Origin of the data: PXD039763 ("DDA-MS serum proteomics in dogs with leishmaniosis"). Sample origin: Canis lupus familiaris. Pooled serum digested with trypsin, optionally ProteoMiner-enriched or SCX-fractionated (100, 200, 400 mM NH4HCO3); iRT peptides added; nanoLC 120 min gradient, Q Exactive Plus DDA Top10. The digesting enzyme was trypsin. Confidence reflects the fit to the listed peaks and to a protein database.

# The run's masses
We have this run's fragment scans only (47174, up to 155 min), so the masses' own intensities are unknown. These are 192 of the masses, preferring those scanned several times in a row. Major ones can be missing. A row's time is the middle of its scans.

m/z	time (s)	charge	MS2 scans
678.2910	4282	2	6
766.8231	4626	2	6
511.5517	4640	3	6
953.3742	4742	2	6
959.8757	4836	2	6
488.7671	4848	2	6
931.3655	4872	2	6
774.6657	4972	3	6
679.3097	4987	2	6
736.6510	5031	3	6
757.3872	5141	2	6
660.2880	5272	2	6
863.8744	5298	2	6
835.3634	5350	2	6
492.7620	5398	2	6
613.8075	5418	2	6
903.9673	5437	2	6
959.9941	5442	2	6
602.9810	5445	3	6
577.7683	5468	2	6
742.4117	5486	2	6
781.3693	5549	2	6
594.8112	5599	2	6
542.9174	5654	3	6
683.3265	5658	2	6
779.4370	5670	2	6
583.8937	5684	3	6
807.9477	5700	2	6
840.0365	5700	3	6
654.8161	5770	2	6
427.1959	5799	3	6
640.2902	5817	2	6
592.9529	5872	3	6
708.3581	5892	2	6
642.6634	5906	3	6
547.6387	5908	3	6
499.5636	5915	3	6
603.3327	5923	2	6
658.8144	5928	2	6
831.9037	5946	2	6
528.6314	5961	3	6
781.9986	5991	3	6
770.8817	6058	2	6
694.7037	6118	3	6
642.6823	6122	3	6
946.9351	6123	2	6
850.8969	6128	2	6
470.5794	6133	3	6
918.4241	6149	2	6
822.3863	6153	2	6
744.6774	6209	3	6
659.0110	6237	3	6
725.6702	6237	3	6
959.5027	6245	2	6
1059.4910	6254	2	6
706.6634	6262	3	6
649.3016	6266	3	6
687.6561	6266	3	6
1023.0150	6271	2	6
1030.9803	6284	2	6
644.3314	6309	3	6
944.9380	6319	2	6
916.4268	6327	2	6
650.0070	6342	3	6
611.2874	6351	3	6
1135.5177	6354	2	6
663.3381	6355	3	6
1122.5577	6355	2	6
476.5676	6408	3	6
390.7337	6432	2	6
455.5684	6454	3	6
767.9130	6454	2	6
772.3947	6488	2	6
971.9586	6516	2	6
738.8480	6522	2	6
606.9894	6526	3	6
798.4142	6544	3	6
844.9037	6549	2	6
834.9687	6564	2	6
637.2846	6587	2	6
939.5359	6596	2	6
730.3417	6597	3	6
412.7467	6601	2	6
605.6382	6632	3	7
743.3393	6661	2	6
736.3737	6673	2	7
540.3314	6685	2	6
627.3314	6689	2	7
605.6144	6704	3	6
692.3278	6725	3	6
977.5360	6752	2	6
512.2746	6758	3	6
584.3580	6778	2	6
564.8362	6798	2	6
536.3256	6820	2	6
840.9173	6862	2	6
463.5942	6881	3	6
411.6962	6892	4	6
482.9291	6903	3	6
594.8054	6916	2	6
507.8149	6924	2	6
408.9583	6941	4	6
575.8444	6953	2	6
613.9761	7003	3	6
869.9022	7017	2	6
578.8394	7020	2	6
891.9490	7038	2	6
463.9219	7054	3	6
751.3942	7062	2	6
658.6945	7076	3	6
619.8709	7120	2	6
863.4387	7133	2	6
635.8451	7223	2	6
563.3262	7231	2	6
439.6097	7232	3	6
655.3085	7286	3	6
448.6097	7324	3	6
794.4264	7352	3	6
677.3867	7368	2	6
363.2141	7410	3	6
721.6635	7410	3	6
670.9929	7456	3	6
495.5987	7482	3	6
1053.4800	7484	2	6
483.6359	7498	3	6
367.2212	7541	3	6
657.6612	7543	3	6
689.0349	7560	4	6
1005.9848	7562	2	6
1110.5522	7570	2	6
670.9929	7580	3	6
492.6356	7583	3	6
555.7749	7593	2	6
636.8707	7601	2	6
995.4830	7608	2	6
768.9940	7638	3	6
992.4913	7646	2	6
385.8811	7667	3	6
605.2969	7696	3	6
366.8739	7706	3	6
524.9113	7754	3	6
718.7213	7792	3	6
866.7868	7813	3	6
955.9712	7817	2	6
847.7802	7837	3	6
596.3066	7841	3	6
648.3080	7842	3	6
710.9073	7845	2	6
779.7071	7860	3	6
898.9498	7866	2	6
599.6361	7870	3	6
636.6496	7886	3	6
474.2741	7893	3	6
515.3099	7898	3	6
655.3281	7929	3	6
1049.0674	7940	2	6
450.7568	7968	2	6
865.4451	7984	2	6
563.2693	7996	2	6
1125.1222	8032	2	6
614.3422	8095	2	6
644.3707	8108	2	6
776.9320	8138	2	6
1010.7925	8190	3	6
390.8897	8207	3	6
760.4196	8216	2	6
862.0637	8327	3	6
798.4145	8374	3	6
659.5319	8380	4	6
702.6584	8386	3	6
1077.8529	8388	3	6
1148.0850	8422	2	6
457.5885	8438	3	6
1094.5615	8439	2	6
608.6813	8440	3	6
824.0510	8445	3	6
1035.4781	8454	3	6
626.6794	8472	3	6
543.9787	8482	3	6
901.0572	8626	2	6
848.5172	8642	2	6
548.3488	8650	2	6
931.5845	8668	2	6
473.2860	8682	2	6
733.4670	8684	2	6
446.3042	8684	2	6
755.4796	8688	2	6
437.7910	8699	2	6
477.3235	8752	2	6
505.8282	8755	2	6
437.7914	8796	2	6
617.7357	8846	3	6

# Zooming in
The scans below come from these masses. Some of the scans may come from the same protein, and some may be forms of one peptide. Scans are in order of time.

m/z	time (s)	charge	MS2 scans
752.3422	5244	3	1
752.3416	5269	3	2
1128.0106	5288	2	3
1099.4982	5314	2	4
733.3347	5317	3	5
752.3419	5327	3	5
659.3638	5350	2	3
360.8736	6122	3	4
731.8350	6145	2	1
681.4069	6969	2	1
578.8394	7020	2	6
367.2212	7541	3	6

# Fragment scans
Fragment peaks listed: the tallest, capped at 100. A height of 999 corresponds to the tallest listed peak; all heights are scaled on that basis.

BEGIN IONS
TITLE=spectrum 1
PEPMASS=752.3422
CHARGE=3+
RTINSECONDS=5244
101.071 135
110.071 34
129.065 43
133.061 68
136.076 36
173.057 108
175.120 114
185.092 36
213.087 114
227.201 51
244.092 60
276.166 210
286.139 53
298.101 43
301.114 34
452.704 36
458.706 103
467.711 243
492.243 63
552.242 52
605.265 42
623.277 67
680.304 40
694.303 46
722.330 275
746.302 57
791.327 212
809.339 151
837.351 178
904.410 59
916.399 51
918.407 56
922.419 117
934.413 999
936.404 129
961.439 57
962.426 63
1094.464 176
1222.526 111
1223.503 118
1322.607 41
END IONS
Best hit: EE(+57.02)VHAADLGDQVPDTESETR [20%]; else (+57.02)-EEVHAADLGDQVPDTESETR [20%]; else E(+57.02)EVHAADLGDQVPDTESETR [20%]; else EEVH(+57.02)AADLGDQVPDTESETR [10%]
The doubt is over which residue is modified.
Source protein: Complement C3 (C3, A0A8C0NYP3), if the peptide is right
Peak labels (top candidate):
mz,ion
101.071,Q immonium
110.071,H immonium
173.057,int(GD)
175.120,y1
185.092,int(PD-CO)
213.087,int(PD)
244.092,int(DQ)
276.166,y2
286.139,int(E(+57.02)V)
298.101,b2-H2O
301.114,int(GDQ)
452.704,b8-H2O++
458.706,y8-H2O++
467.711,y8++
492.243,y4
552.242,b4
605.265,b5-H2O
623.277,b5
694.303,b6
722.330,y6
791.327,b7-H2O
809.339,b7
837.351,y7
904.410,b8-H2O
916.399,y8-H2O
922.419,b8
934.413,y8
961.439,b9-H2O
1094.464,b10
1222.526,b11

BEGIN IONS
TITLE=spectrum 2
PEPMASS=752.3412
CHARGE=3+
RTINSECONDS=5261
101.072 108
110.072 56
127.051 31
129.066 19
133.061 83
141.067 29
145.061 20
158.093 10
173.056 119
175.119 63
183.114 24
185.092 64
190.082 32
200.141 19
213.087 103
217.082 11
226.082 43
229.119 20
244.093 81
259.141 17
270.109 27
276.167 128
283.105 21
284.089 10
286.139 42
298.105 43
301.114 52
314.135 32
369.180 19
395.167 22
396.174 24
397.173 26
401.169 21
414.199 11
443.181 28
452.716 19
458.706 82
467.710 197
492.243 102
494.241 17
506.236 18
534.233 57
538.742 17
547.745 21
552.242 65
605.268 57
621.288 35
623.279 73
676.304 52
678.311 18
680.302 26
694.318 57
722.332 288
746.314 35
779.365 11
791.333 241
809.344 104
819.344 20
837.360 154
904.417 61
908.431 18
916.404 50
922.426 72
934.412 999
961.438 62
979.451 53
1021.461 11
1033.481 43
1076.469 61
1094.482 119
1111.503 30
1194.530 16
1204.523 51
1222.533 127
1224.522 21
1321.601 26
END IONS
Best hit: EE(+57.02)VHAADLGDQVPDTESETR [40%]; else E(+57.02)EVHAADLGDQVPDTESETR [25%]; else (+57.02)-EEVHAADLGDQVPDTESETR [5%]
The doubt is over which residue is modified.
Source protein: Complement C3 (C3, A0A8C0NYP3), if the peptide is right
Peak labels (top candidate):
mz,ion
101.072,Q immonium
110.072,H immonium
145.061,int(GD-CO)
158.093,y1-NH3
173.056,int(GD)
175.119,y1
185.092,int(PD-CO)
213.087,int(PD)
217.082,int(DT)
229.119,int(DL)
244.093,int(DQ)
259.141,y2-NH3
276.167,y2
286.139,int(E(+57.02)V)
298.105,b2-H2O
301.114,int(GDQ)
314.135,int(PDT)
395.167,int(HAAD)
396.174,b7-H2O++
397.173,b3-H2O
401.169,int(DLGD)
414.199,int(LGDQ)
443.181,int(PDTE)
452.716,b8-H2O++
458.706,y8-H2O++
467.710,y8++
492.243,y4
534.233,b4-H2O
538.742,b10-H2O++
547.745,b10++
552.242,b4
605.268,b5-H2O
621.288,y5
623.279,b5
676.304,b6-H2O
694.318,b6
722.332,y6
791.333,b7-H2O
809.344,b7
819.344,y7-H2O
837.360,y7
904.417,b8-H2O
916.404,y8-H2O
922.426,b8
934.412,y8
961.438,b9-H2O
979.451,b9
1033.481,y9
1076.469,b10-H2O
1094.482,b10
1204.523,b11-H2O
1222.533,b11
1321.601,b12

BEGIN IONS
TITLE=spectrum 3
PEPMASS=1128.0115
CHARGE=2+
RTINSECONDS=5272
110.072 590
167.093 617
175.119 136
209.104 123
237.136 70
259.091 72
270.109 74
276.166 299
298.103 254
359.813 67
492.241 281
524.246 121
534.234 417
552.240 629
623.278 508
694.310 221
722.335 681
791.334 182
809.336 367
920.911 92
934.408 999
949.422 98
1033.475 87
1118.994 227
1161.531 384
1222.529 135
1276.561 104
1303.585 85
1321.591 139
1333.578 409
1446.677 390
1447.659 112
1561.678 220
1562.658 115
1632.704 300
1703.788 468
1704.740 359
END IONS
Best hit: EEVH(+57.02)AADLGDQVPDTESETR [30%]; else EE(+57.02)VHAADLGDQVPDTESETR [15%]; else (+57.02)-EEVHAADLGDQVPDTESETR [15%]; else E(+57.02)EVHAADLGDQVPDTESETR [15%]
The doubt is over which residue is modified.
Source protein: Complement C3 (C3, A0A8C0NYP3), if the peptide is right
Peak labels (top candidate):
mz,ion
110.072,H immonium
175.119,y1
259.091,b2
276.166,y2
492.241,y4
524.246,a4
534.234,b4-H2O
552.240,b4
623.278,b5
694.310,b6
722.335,y6
791.334,b7-H2O
809.336,b7
934.408,y8
949.422,y17++
1033.475,y9
1118.994,precursor-H2O++
1161.531,y10
1222.529,b11
1276.561,y11
1303.585,b12-H2O
1321.591,b12
1333.578,y12
1446.677,y13
1561.678,y14
1632.704,y15
1703.788,y16

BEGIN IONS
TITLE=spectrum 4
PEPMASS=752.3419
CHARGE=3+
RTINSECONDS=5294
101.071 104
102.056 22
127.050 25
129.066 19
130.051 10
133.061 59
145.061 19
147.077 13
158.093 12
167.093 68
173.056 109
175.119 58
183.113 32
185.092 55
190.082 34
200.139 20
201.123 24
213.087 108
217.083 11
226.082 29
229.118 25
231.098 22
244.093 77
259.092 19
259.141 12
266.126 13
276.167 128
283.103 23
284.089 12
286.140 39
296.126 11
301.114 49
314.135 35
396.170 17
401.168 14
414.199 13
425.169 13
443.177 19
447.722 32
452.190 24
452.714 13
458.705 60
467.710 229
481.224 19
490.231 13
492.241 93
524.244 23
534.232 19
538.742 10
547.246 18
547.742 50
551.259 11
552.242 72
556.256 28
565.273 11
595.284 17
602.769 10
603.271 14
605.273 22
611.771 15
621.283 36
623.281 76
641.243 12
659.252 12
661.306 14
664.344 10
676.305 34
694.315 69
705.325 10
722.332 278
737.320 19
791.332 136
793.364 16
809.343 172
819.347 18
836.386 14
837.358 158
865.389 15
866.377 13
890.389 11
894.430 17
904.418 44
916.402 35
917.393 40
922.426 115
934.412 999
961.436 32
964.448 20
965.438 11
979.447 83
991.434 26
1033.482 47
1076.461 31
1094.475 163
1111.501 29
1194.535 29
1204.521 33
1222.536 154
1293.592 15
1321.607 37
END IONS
Best hit: EEVH(+57.02)AADLGDQVPDTESETR [70%]
Source protein: Complement C3 (C3, A0A8C0NYP3), if the peptide is right
Peak labels:
mz,ion
101.071,Q immonium
102.056,a1
145.061,int(GD-CO)
158.093,y1-NH3
173.056,int(GD)
175.119,y1
185.092,int(PD-CO)
201.123,int(EV-CO)
213.087,int(PD)
217.083,int(DT)
229.118,int(EV)
231.098,a2
244.093,int(DQ)
259.092,b2
259.141,y2-NH3
266.126,int(H(+57.02)A)
276.167,y2
286.140,int(DLG)
296.126,int(PDT-H2O)
301.114,int(GDQ)
314.135,int(PDT)
396.170,b7-H2O++
401.168,int(DLGD)
414.199,int(LGDQ)
443.177,int(PDTE)
452.190,int(H(+57.02)AAD)
452.714,b8-H2O++
458.705,y8-H2O++
467.710,y8++
481.224,b9-H2O++
490.231,b9++
492.241,y4
524.244,a4
534.232,b4-H2O
547.742,b10++
552.242,b4
595.284,a5
602.769,b11-H2O++
603.271,y5-H2O
605.273,b5-H2O
611.771,b11++
621.283,y5
623.281,b5
659.252,int(PDTESE)
661.306,b12++
676.305,b6-H2O
694.315,b6
722.332,y6
791.332,b7-H2O
809.343,b7
819.347,y7-H2O
837.358,y7
894.430,a8
904.418,b8-H2O
916.402,y8-H2O
917.393,y8-NH3
922.426,b8
934.412,y8
961.436,b9-H2O
979.447,b9
1033.482,y9
1076.461,b10-H2O
1094.475,b10
1194.535,a11
1204.521,b11-H2O
1222.536,b11
1321.607,b12

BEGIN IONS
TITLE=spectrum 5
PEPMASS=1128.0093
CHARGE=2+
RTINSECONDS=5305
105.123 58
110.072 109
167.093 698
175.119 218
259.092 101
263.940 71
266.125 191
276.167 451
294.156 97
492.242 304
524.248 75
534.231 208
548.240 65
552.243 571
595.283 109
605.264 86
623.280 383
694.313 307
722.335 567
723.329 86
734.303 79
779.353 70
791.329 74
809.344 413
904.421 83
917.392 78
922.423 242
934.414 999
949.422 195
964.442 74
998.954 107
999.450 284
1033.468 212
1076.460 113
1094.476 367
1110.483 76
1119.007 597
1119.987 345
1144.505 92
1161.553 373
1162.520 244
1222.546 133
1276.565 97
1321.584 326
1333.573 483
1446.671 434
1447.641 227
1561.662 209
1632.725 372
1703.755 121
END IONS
Best hit: EEVH(+57.02)AADLGDQVPDTESETR [75%]
Source protein: Complement C3 (C3, A0A8C0NYP3), if the peptide is right
Peak labels:
mz,ion
110.072,H immonium
175.119,y1
259.092,b2
266.125,int(H(+57.02)A)
276.167,y2
294.156,int(VH(+57.02))
492.242,y4
524.248,a4
534.231,b4-H2O
552.243,b4
595.283,a5
605.264,b5-H2O
623.280,b5
694.313,b6
722.335,y6
791.329,b7-H2O
809.344,b7
904.421,b8-H2O
917.392,y8-NH3
922.423,b8
934.414,y8
949.422,y17++
998.954,y18++
1033.468,y9
1076.460,b10-H2O
1094.476,b10
1119.007,precursor-H2O++
1144.505,y10-NH3
1161.553,y10
1222.546,b11
1276.565,y11
1321.584,b12
1333.573,y12
1446.671,y13
1632.725,y15
1703.755,y16

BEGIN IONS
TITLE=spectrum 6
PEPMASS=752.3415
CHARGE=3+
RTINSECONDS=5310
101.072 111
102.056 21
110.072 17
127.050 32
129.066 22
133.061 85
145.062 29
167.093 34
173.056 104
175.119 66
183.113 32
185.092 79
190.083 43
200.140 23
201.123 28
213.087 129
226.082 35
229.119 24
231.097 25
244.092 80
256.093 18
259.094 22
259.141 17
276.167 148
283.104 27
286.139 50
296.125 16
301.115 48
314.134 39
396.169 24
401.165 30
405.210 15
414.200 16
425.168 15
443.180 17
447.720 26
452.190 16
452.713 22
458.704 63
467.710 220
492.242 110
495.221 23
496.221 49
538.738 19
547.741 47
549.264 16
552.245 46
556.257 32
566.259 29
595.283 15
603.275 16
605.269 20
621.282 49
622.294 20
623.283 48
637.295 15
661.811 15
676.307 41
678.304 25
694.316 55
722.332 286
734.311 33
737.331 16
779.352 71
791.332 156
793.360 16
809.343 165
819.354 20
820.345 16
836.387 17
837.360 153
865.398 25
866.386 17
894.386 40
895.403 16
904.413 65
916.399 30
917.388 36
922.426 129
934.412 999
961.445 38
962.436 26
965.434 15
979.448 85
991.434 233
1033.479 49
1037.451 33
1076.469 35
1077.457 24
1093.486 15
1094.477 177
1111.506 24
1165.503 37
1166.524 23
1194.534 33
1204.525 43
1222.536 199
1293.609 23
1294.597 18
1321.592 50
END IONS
Best hit: EEVH(+57.02)AADLGDQVPDTESETR [65%]
Source protein: Complement C3 (C3, A0A8C0NYP3), if the peptide is right
Peak labels:
mz,ion
101.072,Q immonium
102.056,a1
110.072,H immonium
145.062,int(GD-CO)
173.056,int(GD)
175.119,y1
185.092,int(PD-CO)
201.123,int(EV-CO)
213.087,int(PD)
229.119,int(EV)
231.097,a2
244.092,int(DQ)
259.094,b2
259.141,y2-NH3
276.167,y2
286.139,int(DLG)
296.125,int(PDT-H2O)
301.115,int(GDQ)
314.134,int(PDT)
396.169,b7-H2O++
401.165,int(DLGD)
405.210,y3
414.200,int(LGDQ)
443.180,int(PDTE)
452.190,int(H(+57.02)AAD)
452.713,b8-H2O++
458.704,y8-H2O++
467.710,y8++
492.242,y4
538.738,b10-H2O++
547.741,b10++
552.245,b4
595.283,a5
603.275,y5-H2O
605.269,b5-H2O
621.282,y5
623.283,b5
676.307,b6-H2O
694.316,b6
722.332,y6
791.332,b7-H2O
809.343,b7
819.354,y7-H2O
837.360,y7
904.413,b8-H2O
916.399,y8-H2O
917.388,y8-NH3
922.426,b8
934.412,y8
961.445,b9-H2O
979.448,b9
1033.479,y9
1076.469,b10-H2O
1094.477,b10
1194.534,a11
1204.525,b11-H2O
1222.536,b11
1293.609,a12
1321.592,b12

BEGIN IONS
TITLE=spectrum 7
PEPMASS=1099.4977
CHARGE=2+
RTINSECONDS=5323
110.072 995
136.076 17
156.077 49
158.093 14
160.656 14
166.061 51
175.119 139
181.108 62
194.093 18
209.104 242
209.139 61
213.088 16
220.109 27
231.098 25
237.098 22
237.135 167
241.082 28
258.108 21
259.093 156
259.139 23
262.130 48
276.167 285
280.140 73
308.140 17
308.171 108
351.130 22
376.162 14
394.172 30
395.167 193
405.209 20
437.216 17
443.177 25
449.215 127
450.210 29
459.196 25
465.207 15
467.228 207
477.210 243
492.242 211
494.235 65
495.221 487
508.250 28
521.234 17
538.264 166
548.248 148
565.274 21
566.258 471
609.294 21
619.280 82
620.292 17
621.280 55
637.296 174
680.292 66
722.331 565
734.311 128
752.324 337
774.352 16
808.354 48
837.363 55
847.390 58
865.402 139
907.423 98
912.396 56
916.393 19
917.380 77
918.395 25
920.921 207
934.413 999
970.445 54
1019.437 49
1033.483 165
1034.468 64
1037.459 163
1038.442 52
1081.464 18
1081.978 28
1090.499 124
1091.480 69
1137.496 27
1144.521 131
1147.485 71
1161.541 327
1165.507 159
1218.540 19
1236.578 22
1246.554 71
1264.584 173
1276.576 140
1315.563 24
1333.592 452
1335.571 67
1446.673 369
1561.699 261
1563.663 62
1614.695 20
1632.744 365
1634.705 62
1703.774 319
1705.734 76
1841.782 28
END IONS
Best hit: EEVHAADLGDQVPDTESETR [99%]
Source protein: Complement C3 (C3, A0A8C0NYP3)
Peak labels:
mz,ion
110.072,H immonium
158.093,y1-NH3
175.119,y1
181.108,int(HA-CO)
209.104,int(HA)
209.139,int(VH-CO)
213.088,int(PD)
231.098,a2
237.135,int(VH)
241.082,b2-H2O
258.108,int(AAD)
259.093,b2
259.139,y2-NH3
276.167,y2
280.140,int(HAA)
308.171,int(VHA)
395.167,int(HAAD)
405.209,y3
437.216,int(EVHA)
443.177,int(PDTE)
467.228,a4
477.210,b4-H2O
492.242,y4
495.221,b4
538.264,a5
548.248,b5-H2O
566.258,b5
619.280,b6-H2O
621.280,y5
637.296,b6
722.331,y6
734.311,b7-H2O
752.324,b7
808.354,y15-NH3++
837.363,y7
847.390,b8-H2O
865.402,b8
912.396,y17-NH3++
916.393,y8-H2O
917.380,y8-NH3
920.921,y17++
934.413,y8
970.445,y18++
1019.437,b10-H2O
1033.483,y9
1037.459,b10
1090.499,precursor-H2O++
1144.521,y10-NH3
1161.541,y10
1165.507,b11
1264.584,b12
1276.576,y11
1315.563,y12-H2O
1333.592,y12
1446.673,y13
1561.699,y14
1632.744,y15
1703.774,y16

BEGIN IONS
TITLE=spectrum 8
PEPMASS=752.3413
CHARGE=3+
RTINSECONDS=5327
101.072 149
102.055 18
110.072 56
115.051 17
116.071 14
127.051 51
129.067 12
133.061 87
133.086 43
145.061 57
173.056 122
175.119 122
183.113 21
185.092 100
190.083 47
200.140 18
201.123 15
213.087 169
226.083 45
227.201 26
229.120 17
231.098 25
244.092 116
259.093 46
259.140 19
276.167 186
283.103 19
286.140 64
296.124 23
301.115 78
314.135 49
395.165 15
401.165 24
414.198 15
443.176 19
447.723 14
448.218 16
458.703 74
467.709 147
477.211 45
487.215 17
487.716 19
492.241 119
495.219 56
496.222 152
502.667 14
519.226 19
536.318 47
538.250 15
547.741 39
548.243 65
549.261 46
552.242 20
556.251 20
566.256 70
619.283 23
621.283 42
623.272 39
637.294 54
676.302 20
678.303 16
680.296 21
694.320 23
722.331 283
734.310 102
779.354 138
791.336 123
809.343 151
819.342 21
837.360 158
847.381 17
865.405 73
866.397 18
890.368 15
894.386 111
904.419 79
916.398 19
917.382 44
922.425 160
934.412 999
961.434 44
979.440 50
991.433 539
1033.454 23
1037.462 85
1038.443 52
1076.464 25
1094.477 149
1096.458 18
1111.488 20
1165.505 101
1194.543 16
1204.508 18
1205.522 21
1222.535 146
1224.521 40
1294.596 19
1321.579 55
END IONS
Against scan 7, the neutral mass is about 57.02 Da heavier. Shared peaks include scan 7's b6, y1, y2, y4, y5, y6, y7 and y8. Moved by the same mass: scan 7's b7 to 809.343, b8 to 922.425, b10 to 1094.477, b11 to 1222.535.
Best hit: EEVHAAD(+57.02)LGDQVPDTESETR [75%]
Source protein: Complement C3 (C3, A0A8C0NYP3), if the peptide is right
Peak labels:
mz,ion
101.072,Q immonium
102.055,a1
110.072,H immonium
145.061,int(GD-CO)
173.056,int(GD)
175.119,y1
185.092,int(PD-CO)
201.123,int(EV-CO)
213.087,int(PD)
229.120,int(EV)
231.098,a2
244.092,int(AD(+57.02))
259.093,b2
259.140,y2-NH3
276.167,y2
286.140,int(D(+57.02)L)
296.124,int(PDT-H2O)
301.115,int(GDQ)
314.135,int(PDT)
414.198,int(AD(+57.02)LG)
443.176,int(PDTE)
458.703,y8-H2O++
467.709,y8++
477.211,b4-H2O
492.241,y4
495.219,b4
547.741,b10++
548.243,b5-H2O
566.256,b5
619.283,b6-H2O
621.283,y5
637.294,b6
722.331,y6
791.336,b7-H2O
809.343,b7
819.342,y7-H2O
837.360,y7
904.419,b8-H2O
916.398,y8-H2O
917.382,y8-NH3
922.425,b8
934.412,y8
961.434,b9-H2O
979.440,b9
1076.464,b10-H2O
1094.477,b10
1194.543,a11
1222.535,b11

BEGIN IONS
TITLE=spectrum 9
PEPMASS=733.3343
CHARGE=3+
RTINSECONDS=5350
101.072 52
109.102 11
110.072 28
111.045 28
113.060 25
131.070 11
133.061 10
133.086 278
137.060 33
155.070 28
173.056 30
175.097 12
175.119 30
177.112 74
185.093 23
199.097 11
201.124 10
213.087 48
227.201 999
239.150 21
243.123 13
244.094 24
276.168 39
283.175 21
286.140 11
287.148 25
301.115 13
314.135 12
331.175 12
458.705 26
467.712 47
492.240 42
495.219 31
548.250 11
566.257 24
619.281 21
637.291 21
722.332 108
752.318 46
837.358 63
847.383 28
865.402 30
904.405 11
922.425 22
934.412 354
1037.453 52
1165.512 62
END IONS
The same neutral mass as scan 7, at another charge and at about the same time. Shared peaks include that scan's b10, b11, y1, y2, y4, y6, y7 and y8.
Best hit: EEVHAADLGDQVPDTESETR [99%]
Source protein: Complement C3 (C3, A0A8C0NYP3)
Peak labels:
mz,ion
101.072,Q immonium
110.072,H immonium
175.119,y1
276.168,y2
286.140,int(DLG)
301.115,int(GDQ)
314.135,int(PDT)
458.705,y8-H2O++
467.712,y8++
492.240,y4
495.219,b4
548.250,b5-H2O
566.257,b5
619.281,b6-H2O
637.291,b6
722.332,y6
752.318,b7
837.358,y7
865.402,b8
922.425,b9
934.412,y8
1037.453,b10
1165.512,b11

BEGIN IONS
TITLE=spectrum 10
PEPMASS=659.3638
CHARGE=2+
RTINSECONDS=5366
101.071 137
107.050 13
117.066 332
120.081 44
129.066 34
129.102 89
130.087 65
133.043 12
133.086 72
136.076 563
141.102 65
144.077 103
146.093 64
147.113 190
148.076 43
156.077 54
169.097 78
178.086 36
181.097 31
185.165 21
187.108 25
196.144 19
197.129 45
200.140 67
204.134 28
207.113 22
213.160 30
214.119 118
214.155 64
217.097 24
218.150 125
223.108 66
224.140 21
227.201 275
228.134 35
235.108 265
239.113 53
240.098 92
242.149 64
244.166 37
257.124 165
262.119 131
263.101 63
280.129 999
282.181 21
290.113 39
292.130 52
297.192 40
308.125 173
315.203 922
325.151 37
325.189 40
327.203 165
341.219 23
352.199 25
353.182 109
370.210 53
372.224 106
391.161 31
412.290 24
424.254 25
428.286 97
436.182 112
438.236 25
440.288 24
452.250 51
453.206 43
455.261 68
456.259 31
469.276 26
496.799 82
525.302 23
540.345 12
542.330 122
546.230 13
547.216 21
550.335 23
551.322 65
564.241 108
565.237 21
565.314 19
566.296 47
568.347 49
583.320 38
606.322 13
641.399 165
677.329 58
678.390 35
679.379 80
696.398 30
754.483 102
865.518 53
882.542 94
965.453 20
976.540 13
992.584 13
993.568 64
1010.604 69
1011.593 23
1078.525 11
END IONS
Best hit: (+57.02)-SYQQIVNIPAK [65%]
Source protein: Complement C3 (C3, A0A8C0NYP3), if the peptide is right
Peak labels:
mz,ion
101.071,Q immonium
117.066,a1
129.102,y1-H2O
130.087,y1-NH3
136.076,Y immonium
141.102,int(PA-CO)
147.113,y1
169.097,int(PA)
185.165,int(IV-CO)
200.140,y2-H2O
213.160,int(IV)
214.119,int(VN)
214.155,int(QI-CO)
218.150,y2
228.134,int(NI)
242.149,int(QI)
257.124,int(QQ)
280.129,a2
282.181,int(IPA)
290.113,b2-H2O
292.130,int(YQ)
297.192,y3-H2O
308.125,b2
315.203,y3
325.189,int(NIP)
327.203,int(IVN)
341.219,int(QIV)
370.210,int(QQI)
424.254,int(VNIP)
428.286,y4
436.182,b3
440.288,int(IVNI)
455.261,int(QIVN)
469.276,int(QQIV)
525.302,y5-NH3
542.330,y5
546.230,b4-H2O
547.216,b4-NH3
564.241,b4
641.399,y6
677.329,b5
754.483,y7
865.518,y8-NH3
882.542,y8
993.568,y9-NH3
1010.604,y9

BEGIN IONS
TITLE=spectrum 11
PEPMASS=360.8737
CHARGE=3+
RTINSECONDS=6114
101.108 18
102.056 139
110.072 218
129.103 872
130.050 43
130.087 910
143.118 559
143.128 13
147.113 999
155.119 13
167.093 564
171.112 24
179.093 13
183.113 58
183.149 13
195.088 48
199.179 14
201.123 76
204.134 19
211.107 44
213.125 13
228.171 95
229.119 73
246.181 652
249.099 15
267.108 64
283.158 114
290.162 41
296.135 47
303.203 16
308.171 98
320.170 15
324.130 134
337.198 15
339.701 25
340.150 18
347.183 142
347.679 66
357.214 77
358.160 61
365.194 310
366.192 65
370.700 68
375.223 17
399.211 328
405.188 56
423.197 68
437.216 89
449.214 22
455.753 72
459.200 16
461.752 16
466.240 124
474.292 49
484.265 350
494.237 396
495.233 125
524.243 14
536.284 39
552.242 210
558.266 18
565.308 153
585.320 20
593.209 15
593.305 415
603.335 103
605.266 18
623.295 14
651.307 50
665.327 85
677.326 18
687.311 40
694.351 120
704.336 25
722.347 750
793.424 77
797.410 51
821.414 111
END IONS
Best hit: IGLH(+57.02)EVEVK [75%]
Source protein: Complement C3 (C3, A0A8C0NYP3), if the peptide is right
Peak labels:
mz,ion
101.108,K immonium
102.056,E immonium
110.072,H immonium
129.103,y1-H2O
130.087,y1-NH3
143.118,a2
147.113,y1
171.112,b2
201.123,int(EV-CO)
211.107,int(EV-H2O)
228.171,y2-H2O
229.119,int(EV)
246.181,y2
296.135,int(H(+57.02)E-CO)
308.171,int(LH(+57.02))
324.130,int(H(+57.02)E)
340.150,int(EVE-H2O)
357.214,y3-H2O
358.160,int(EVE)
365.194,int(GLH(+57.02))
375.223,y3
399.211,y6++
405.188,int(H(+57.02)EV-H2O)
423.197,int(H(+57.02)EV)
437.216,int(LH(+57.02)E)
455.753,y7++
474.292,y4
484.265,y8++
494.237,int(GLH(+57.02)E)
536.284,int(LH(+57.02)EV)
552.242,int(H(+57.02)EVE)
585.320,y5-H2O
603.335,y5
797.410,y6

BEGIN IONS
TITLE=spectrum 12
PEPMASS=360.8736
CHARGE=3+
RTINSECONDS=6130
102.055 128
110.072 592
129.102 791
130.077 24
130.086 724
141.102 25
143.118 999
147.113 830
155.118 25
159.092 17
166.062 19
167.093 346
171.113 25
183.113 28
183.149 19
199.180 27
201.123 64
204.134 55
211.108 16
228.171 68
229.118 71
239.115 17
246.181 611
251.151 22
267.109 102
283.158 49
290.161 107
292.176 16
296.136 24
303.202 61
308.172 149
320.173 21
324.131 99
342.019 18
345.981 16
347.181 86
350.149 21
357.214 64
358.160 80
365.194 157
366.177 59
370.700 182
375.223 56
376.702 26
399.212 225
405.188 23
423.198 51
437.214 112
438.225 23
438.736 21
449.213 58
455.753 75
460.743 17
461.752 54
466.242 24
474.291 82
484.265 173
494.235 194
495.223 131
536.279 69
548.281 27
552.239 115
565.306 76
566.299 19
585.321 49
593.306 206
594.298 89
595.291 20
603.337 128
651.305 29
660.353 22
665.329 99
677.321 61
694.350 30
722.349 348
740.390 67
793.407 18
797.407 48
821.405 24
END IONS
Best hit: IGLH(+57.02)EVEVK [65%]
Source protein: Complement C3 (C3, A0A8C0NYP3), if the peptide is right
Peak labels:
mz,ion
102.055,E immonium
110.072,H immonium
129.102,y1-H2O
130.086,y1-NH3
143.118,a2
147.113,y1
171.113,b2
201.123,int(EV-CO)
211.108,int(EV-H2O)
228.171,y2-H2O
229.118,int(EV)
246.181,y2
296.136,int(H(+57.02)E-CO)
308.172,int(LH(+57.02))
324.131,int(H(+57.02)E)
357.214,y3-H2O
358.160,int(EVE)
365.194,int(GLH(+57.02))
375.223,y3
399.212,y6++
405.188,int(H(+57.02)EV-H2O)
423.198,int(H(+57.02)EV)
437.214,int(LH(+57.02)E)
455.753,y7++
474.291,y4
484.265,y8++
494.235,int(GLH(+57.02)E)
536.279,int(LH(+57.02)EV)
552.239,int(H(+57.02)EVE)
585.321,y5-H2O
603.337,y5

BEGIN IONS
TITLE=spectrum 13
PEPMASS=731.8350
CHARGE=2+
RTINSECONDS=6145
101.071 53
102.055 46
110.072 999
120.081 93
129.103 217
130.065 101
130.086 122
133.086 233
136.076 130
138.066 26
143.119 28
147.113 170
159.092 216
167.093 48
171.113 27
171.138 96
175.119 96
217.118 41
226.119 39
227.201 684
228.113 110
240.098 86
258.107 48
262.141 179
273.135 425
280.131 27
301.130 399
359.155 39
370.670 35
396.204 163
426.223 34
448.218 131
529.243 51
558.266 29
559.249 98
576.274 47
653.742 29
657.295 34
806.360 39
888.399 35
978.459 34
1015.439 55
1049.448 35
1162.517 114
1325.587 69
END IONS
Best hit: HYLDQTEQWDK [99%]
Source protein: Complement C3 (C3, A0A8C0NYP3)
Peak labels:
mz,ion
101.071,Q immonium
102.055,E immonium
110.072,H immonium
129.103,y1-H2O
130.086,y1-NH3
136.076,Y immonium
147.113,y1
159.092,W immonium
240.098,int(EQ-H2O)
258.107,int(EQ)
262.141,y2
273.135,a2
301.130,b2
359.155,int(QTE)
370.670,b6-H2O++
396.204,b3-H2O
448.218,y3
529.243,b4
558.266,y4-H2O
559.249,y4-NH3
576.274,y4
657.295,b5
806.360,y6
1015.439,b8
1049.448,y8
1162.517,y9
1325.587,y10

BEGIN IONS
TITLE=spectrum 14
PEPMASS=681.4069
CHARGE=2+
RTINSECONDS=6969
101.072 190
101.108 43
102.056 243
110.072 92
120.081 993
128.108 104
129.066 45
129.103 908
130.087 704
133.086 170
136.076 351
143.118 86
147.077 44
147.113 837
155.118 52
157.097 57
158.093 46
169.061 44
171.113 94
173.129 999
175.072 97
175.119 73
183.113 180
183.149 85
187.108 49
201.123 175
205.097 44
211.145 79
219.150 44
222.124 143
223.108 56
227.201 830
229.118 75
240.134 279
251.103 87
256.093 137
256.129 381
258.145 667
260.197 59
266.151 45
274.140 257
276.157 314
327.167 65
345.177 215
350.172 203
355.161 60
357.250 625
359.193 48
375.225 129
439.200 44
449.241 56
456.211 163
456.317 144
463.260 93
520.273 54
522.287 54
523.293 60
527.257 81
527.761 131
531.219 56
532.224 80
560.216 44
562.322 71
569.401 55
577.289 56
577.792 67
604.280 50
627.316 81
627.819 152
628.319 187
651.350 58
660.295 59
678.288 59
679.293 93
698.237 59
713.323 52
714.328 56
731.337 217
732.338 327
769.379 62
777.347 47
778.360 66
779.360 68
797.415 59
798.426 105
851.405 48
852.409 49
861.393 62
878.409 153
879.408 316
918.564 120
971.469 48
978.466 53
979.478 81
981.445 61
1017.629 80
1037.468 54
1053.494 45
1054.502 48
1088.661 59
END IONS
Best hit: SSVAVSYVIVPLK [99%]
Source protein: Complement C3 (C3, A0A8C0NYP3)
Peak labels:
mz,ion
101.108,K immonium
129.103,y1-H2O
130.087,y1-NH3
136.076,Y immonium
147.077,a2
147.113,y1
175.072,b2
240.134,int(SVA-H2O)
256.129,b3-H2O
258.145,int(SVA)
260.197,y2
274.140,b3
327.167,b4-H2O
345.177,b4
350.172,int(VSY)
357.250,y3
449.241,int(VSYV)
456.317,y4
569.401,y5
918.564,y8
1017.629,y9
1088.661,y10

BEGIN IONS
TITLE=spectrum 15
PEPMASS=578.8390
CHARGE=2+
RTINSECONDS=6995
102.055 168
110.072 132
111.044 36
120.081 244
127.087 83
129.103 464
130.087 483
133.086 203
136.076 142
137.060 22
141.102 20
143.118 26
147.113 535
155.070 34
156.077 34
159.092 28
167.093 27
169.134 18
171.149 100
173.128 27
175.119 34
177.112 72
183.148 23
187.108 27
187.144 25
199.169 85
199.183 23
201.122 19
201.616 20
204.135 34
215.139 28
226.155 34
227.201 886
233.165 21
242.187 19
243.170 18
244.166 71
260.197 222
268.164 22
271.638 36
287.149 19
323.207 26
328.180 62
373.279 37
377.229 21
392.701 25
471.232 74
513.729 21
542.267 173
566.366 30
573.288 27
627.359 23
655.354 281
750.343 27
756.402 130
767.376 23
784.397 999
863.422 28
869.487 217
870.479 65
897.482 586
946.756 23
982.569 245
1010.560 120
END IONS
Best hit: RQE(+57.02)ALELIK [45%]; else (+57.02)-RQEALELIK [20%]
The doubt is over which residue is modified.
Source protein: Complement C3 (C3, A0A8C0NYP3), if the peptide is right
Peak labels (top candidate):
mz,ion
102.055,E immonium
129.103,y1-H2O
130.087,y1-NH3
147.113,y1
242.187,y2-H2O
243.170,y2-NH3
260.197,y2
271.638,b4++
328.180,b5++
373.279,y3
392.701,b6++
471.232,b3
542.267,b4
627.359,a5
655.354,b5
756.402,a6
767.376,b6-NH3
784.397,b6
869.487,a7
897.482,b7
982.569,a8
1010.560,b8

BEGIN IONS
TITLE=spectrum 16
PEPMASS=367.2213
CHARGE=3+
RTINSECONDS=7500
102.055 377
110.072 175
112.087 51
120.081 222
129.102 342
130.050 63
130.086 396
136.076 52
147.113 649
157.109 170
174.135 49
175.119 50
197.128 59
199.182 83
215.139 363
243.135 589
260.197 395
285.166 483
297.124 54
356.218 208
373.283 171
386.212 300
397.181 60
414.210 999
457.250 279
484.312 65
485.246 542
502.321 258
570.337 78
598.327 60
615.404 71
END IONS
Best hit: RQEALELIK [99%]
Source protein: Complement C3 (C3, A0A8C0NYP3)
Peak labels:
mz,ion
102.055,E immonium
112.087,R-NH3 immonium
129.102,y1-H2O
130.086,y1-NH3
147.113,y1
215.139,int(LE-CO)
243.135,int(LE)
260.197,y2
285.166,b2
356.218,int(LEL)
373.283,y3
386.212,a3
397.181,b3-NH3
414.210,b3
457.250,a4
484.312,y4-H2O
485.246,b4
502.321,y4
570.337,a5
598.327,b5
615.404,y5

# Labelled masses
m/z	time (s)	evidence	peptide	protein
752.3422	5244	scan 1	EE(+57.02)VHAADLGDQVPDTESETR (only a guess)	Complement C3 (A0A8C0NYP3), if the peptide is right
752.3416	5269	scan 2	EE(+57.02)VHAADLGDQVPDTESETR (only a guess)	Complement C3 (A0A8C0NYP3), if the peptide is right
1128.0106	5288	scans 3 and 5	EEVH(+57.02)AADLGDQVPDTESETR (uncertain)	Complement C3 (A0A8C0NYP3), if the peptide is right
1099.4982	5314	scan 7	EEVHAADLGDQVPDTESETR	Complement C3 (A0A8C0NYP3)
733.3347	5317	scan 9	EEVHAADLGDQVPDTESETR	Complement C3 (A0A8C0NYP3)
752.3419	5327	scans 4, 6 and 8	EEVHAAD(+57.02)LGDQVPDTESETR (uncertain)	Complement C3 (A0A8C0NYP3), if the peptide is right
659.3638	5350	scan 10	(+57.02)-SYQQIVNIPAK (uncertain)	Complement C3 (A0A8C0NYP3), if the peptide is right
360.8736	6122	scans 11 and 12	IGLH(+57.02)EVEVK (uncertain)	Complement C3 (A0A8C0NYP3), if the peptide is right
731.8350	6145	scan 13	HYLDQTEQWDK	Complement C3 (A0A8C0NYP3)
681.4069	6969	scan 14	SSVAVSYVIVPLK	Complement C3 (A0A8C0NYP3)
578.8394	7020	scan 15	RQE(+57.02)ALELIK (only a guess)	Complement C3 (A0A8C0NYP3), if the peptide is right
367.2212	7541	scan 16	RQEALELIK	Complement C3 (A0A8C0NYP3)

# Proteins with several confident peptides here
- Scans 7, 9, 13, 14 and 16: 4 peptides of Complement C3 (C3, A0A8C0NYP3). These scans cover residues 942-954, 1010-1029, 1076-1086 and 1092-1100 of its 1713 residues. Scans 1, 2, 3, 4, 5, 6, 8, 10, 11, 12 and 15 may belong here too.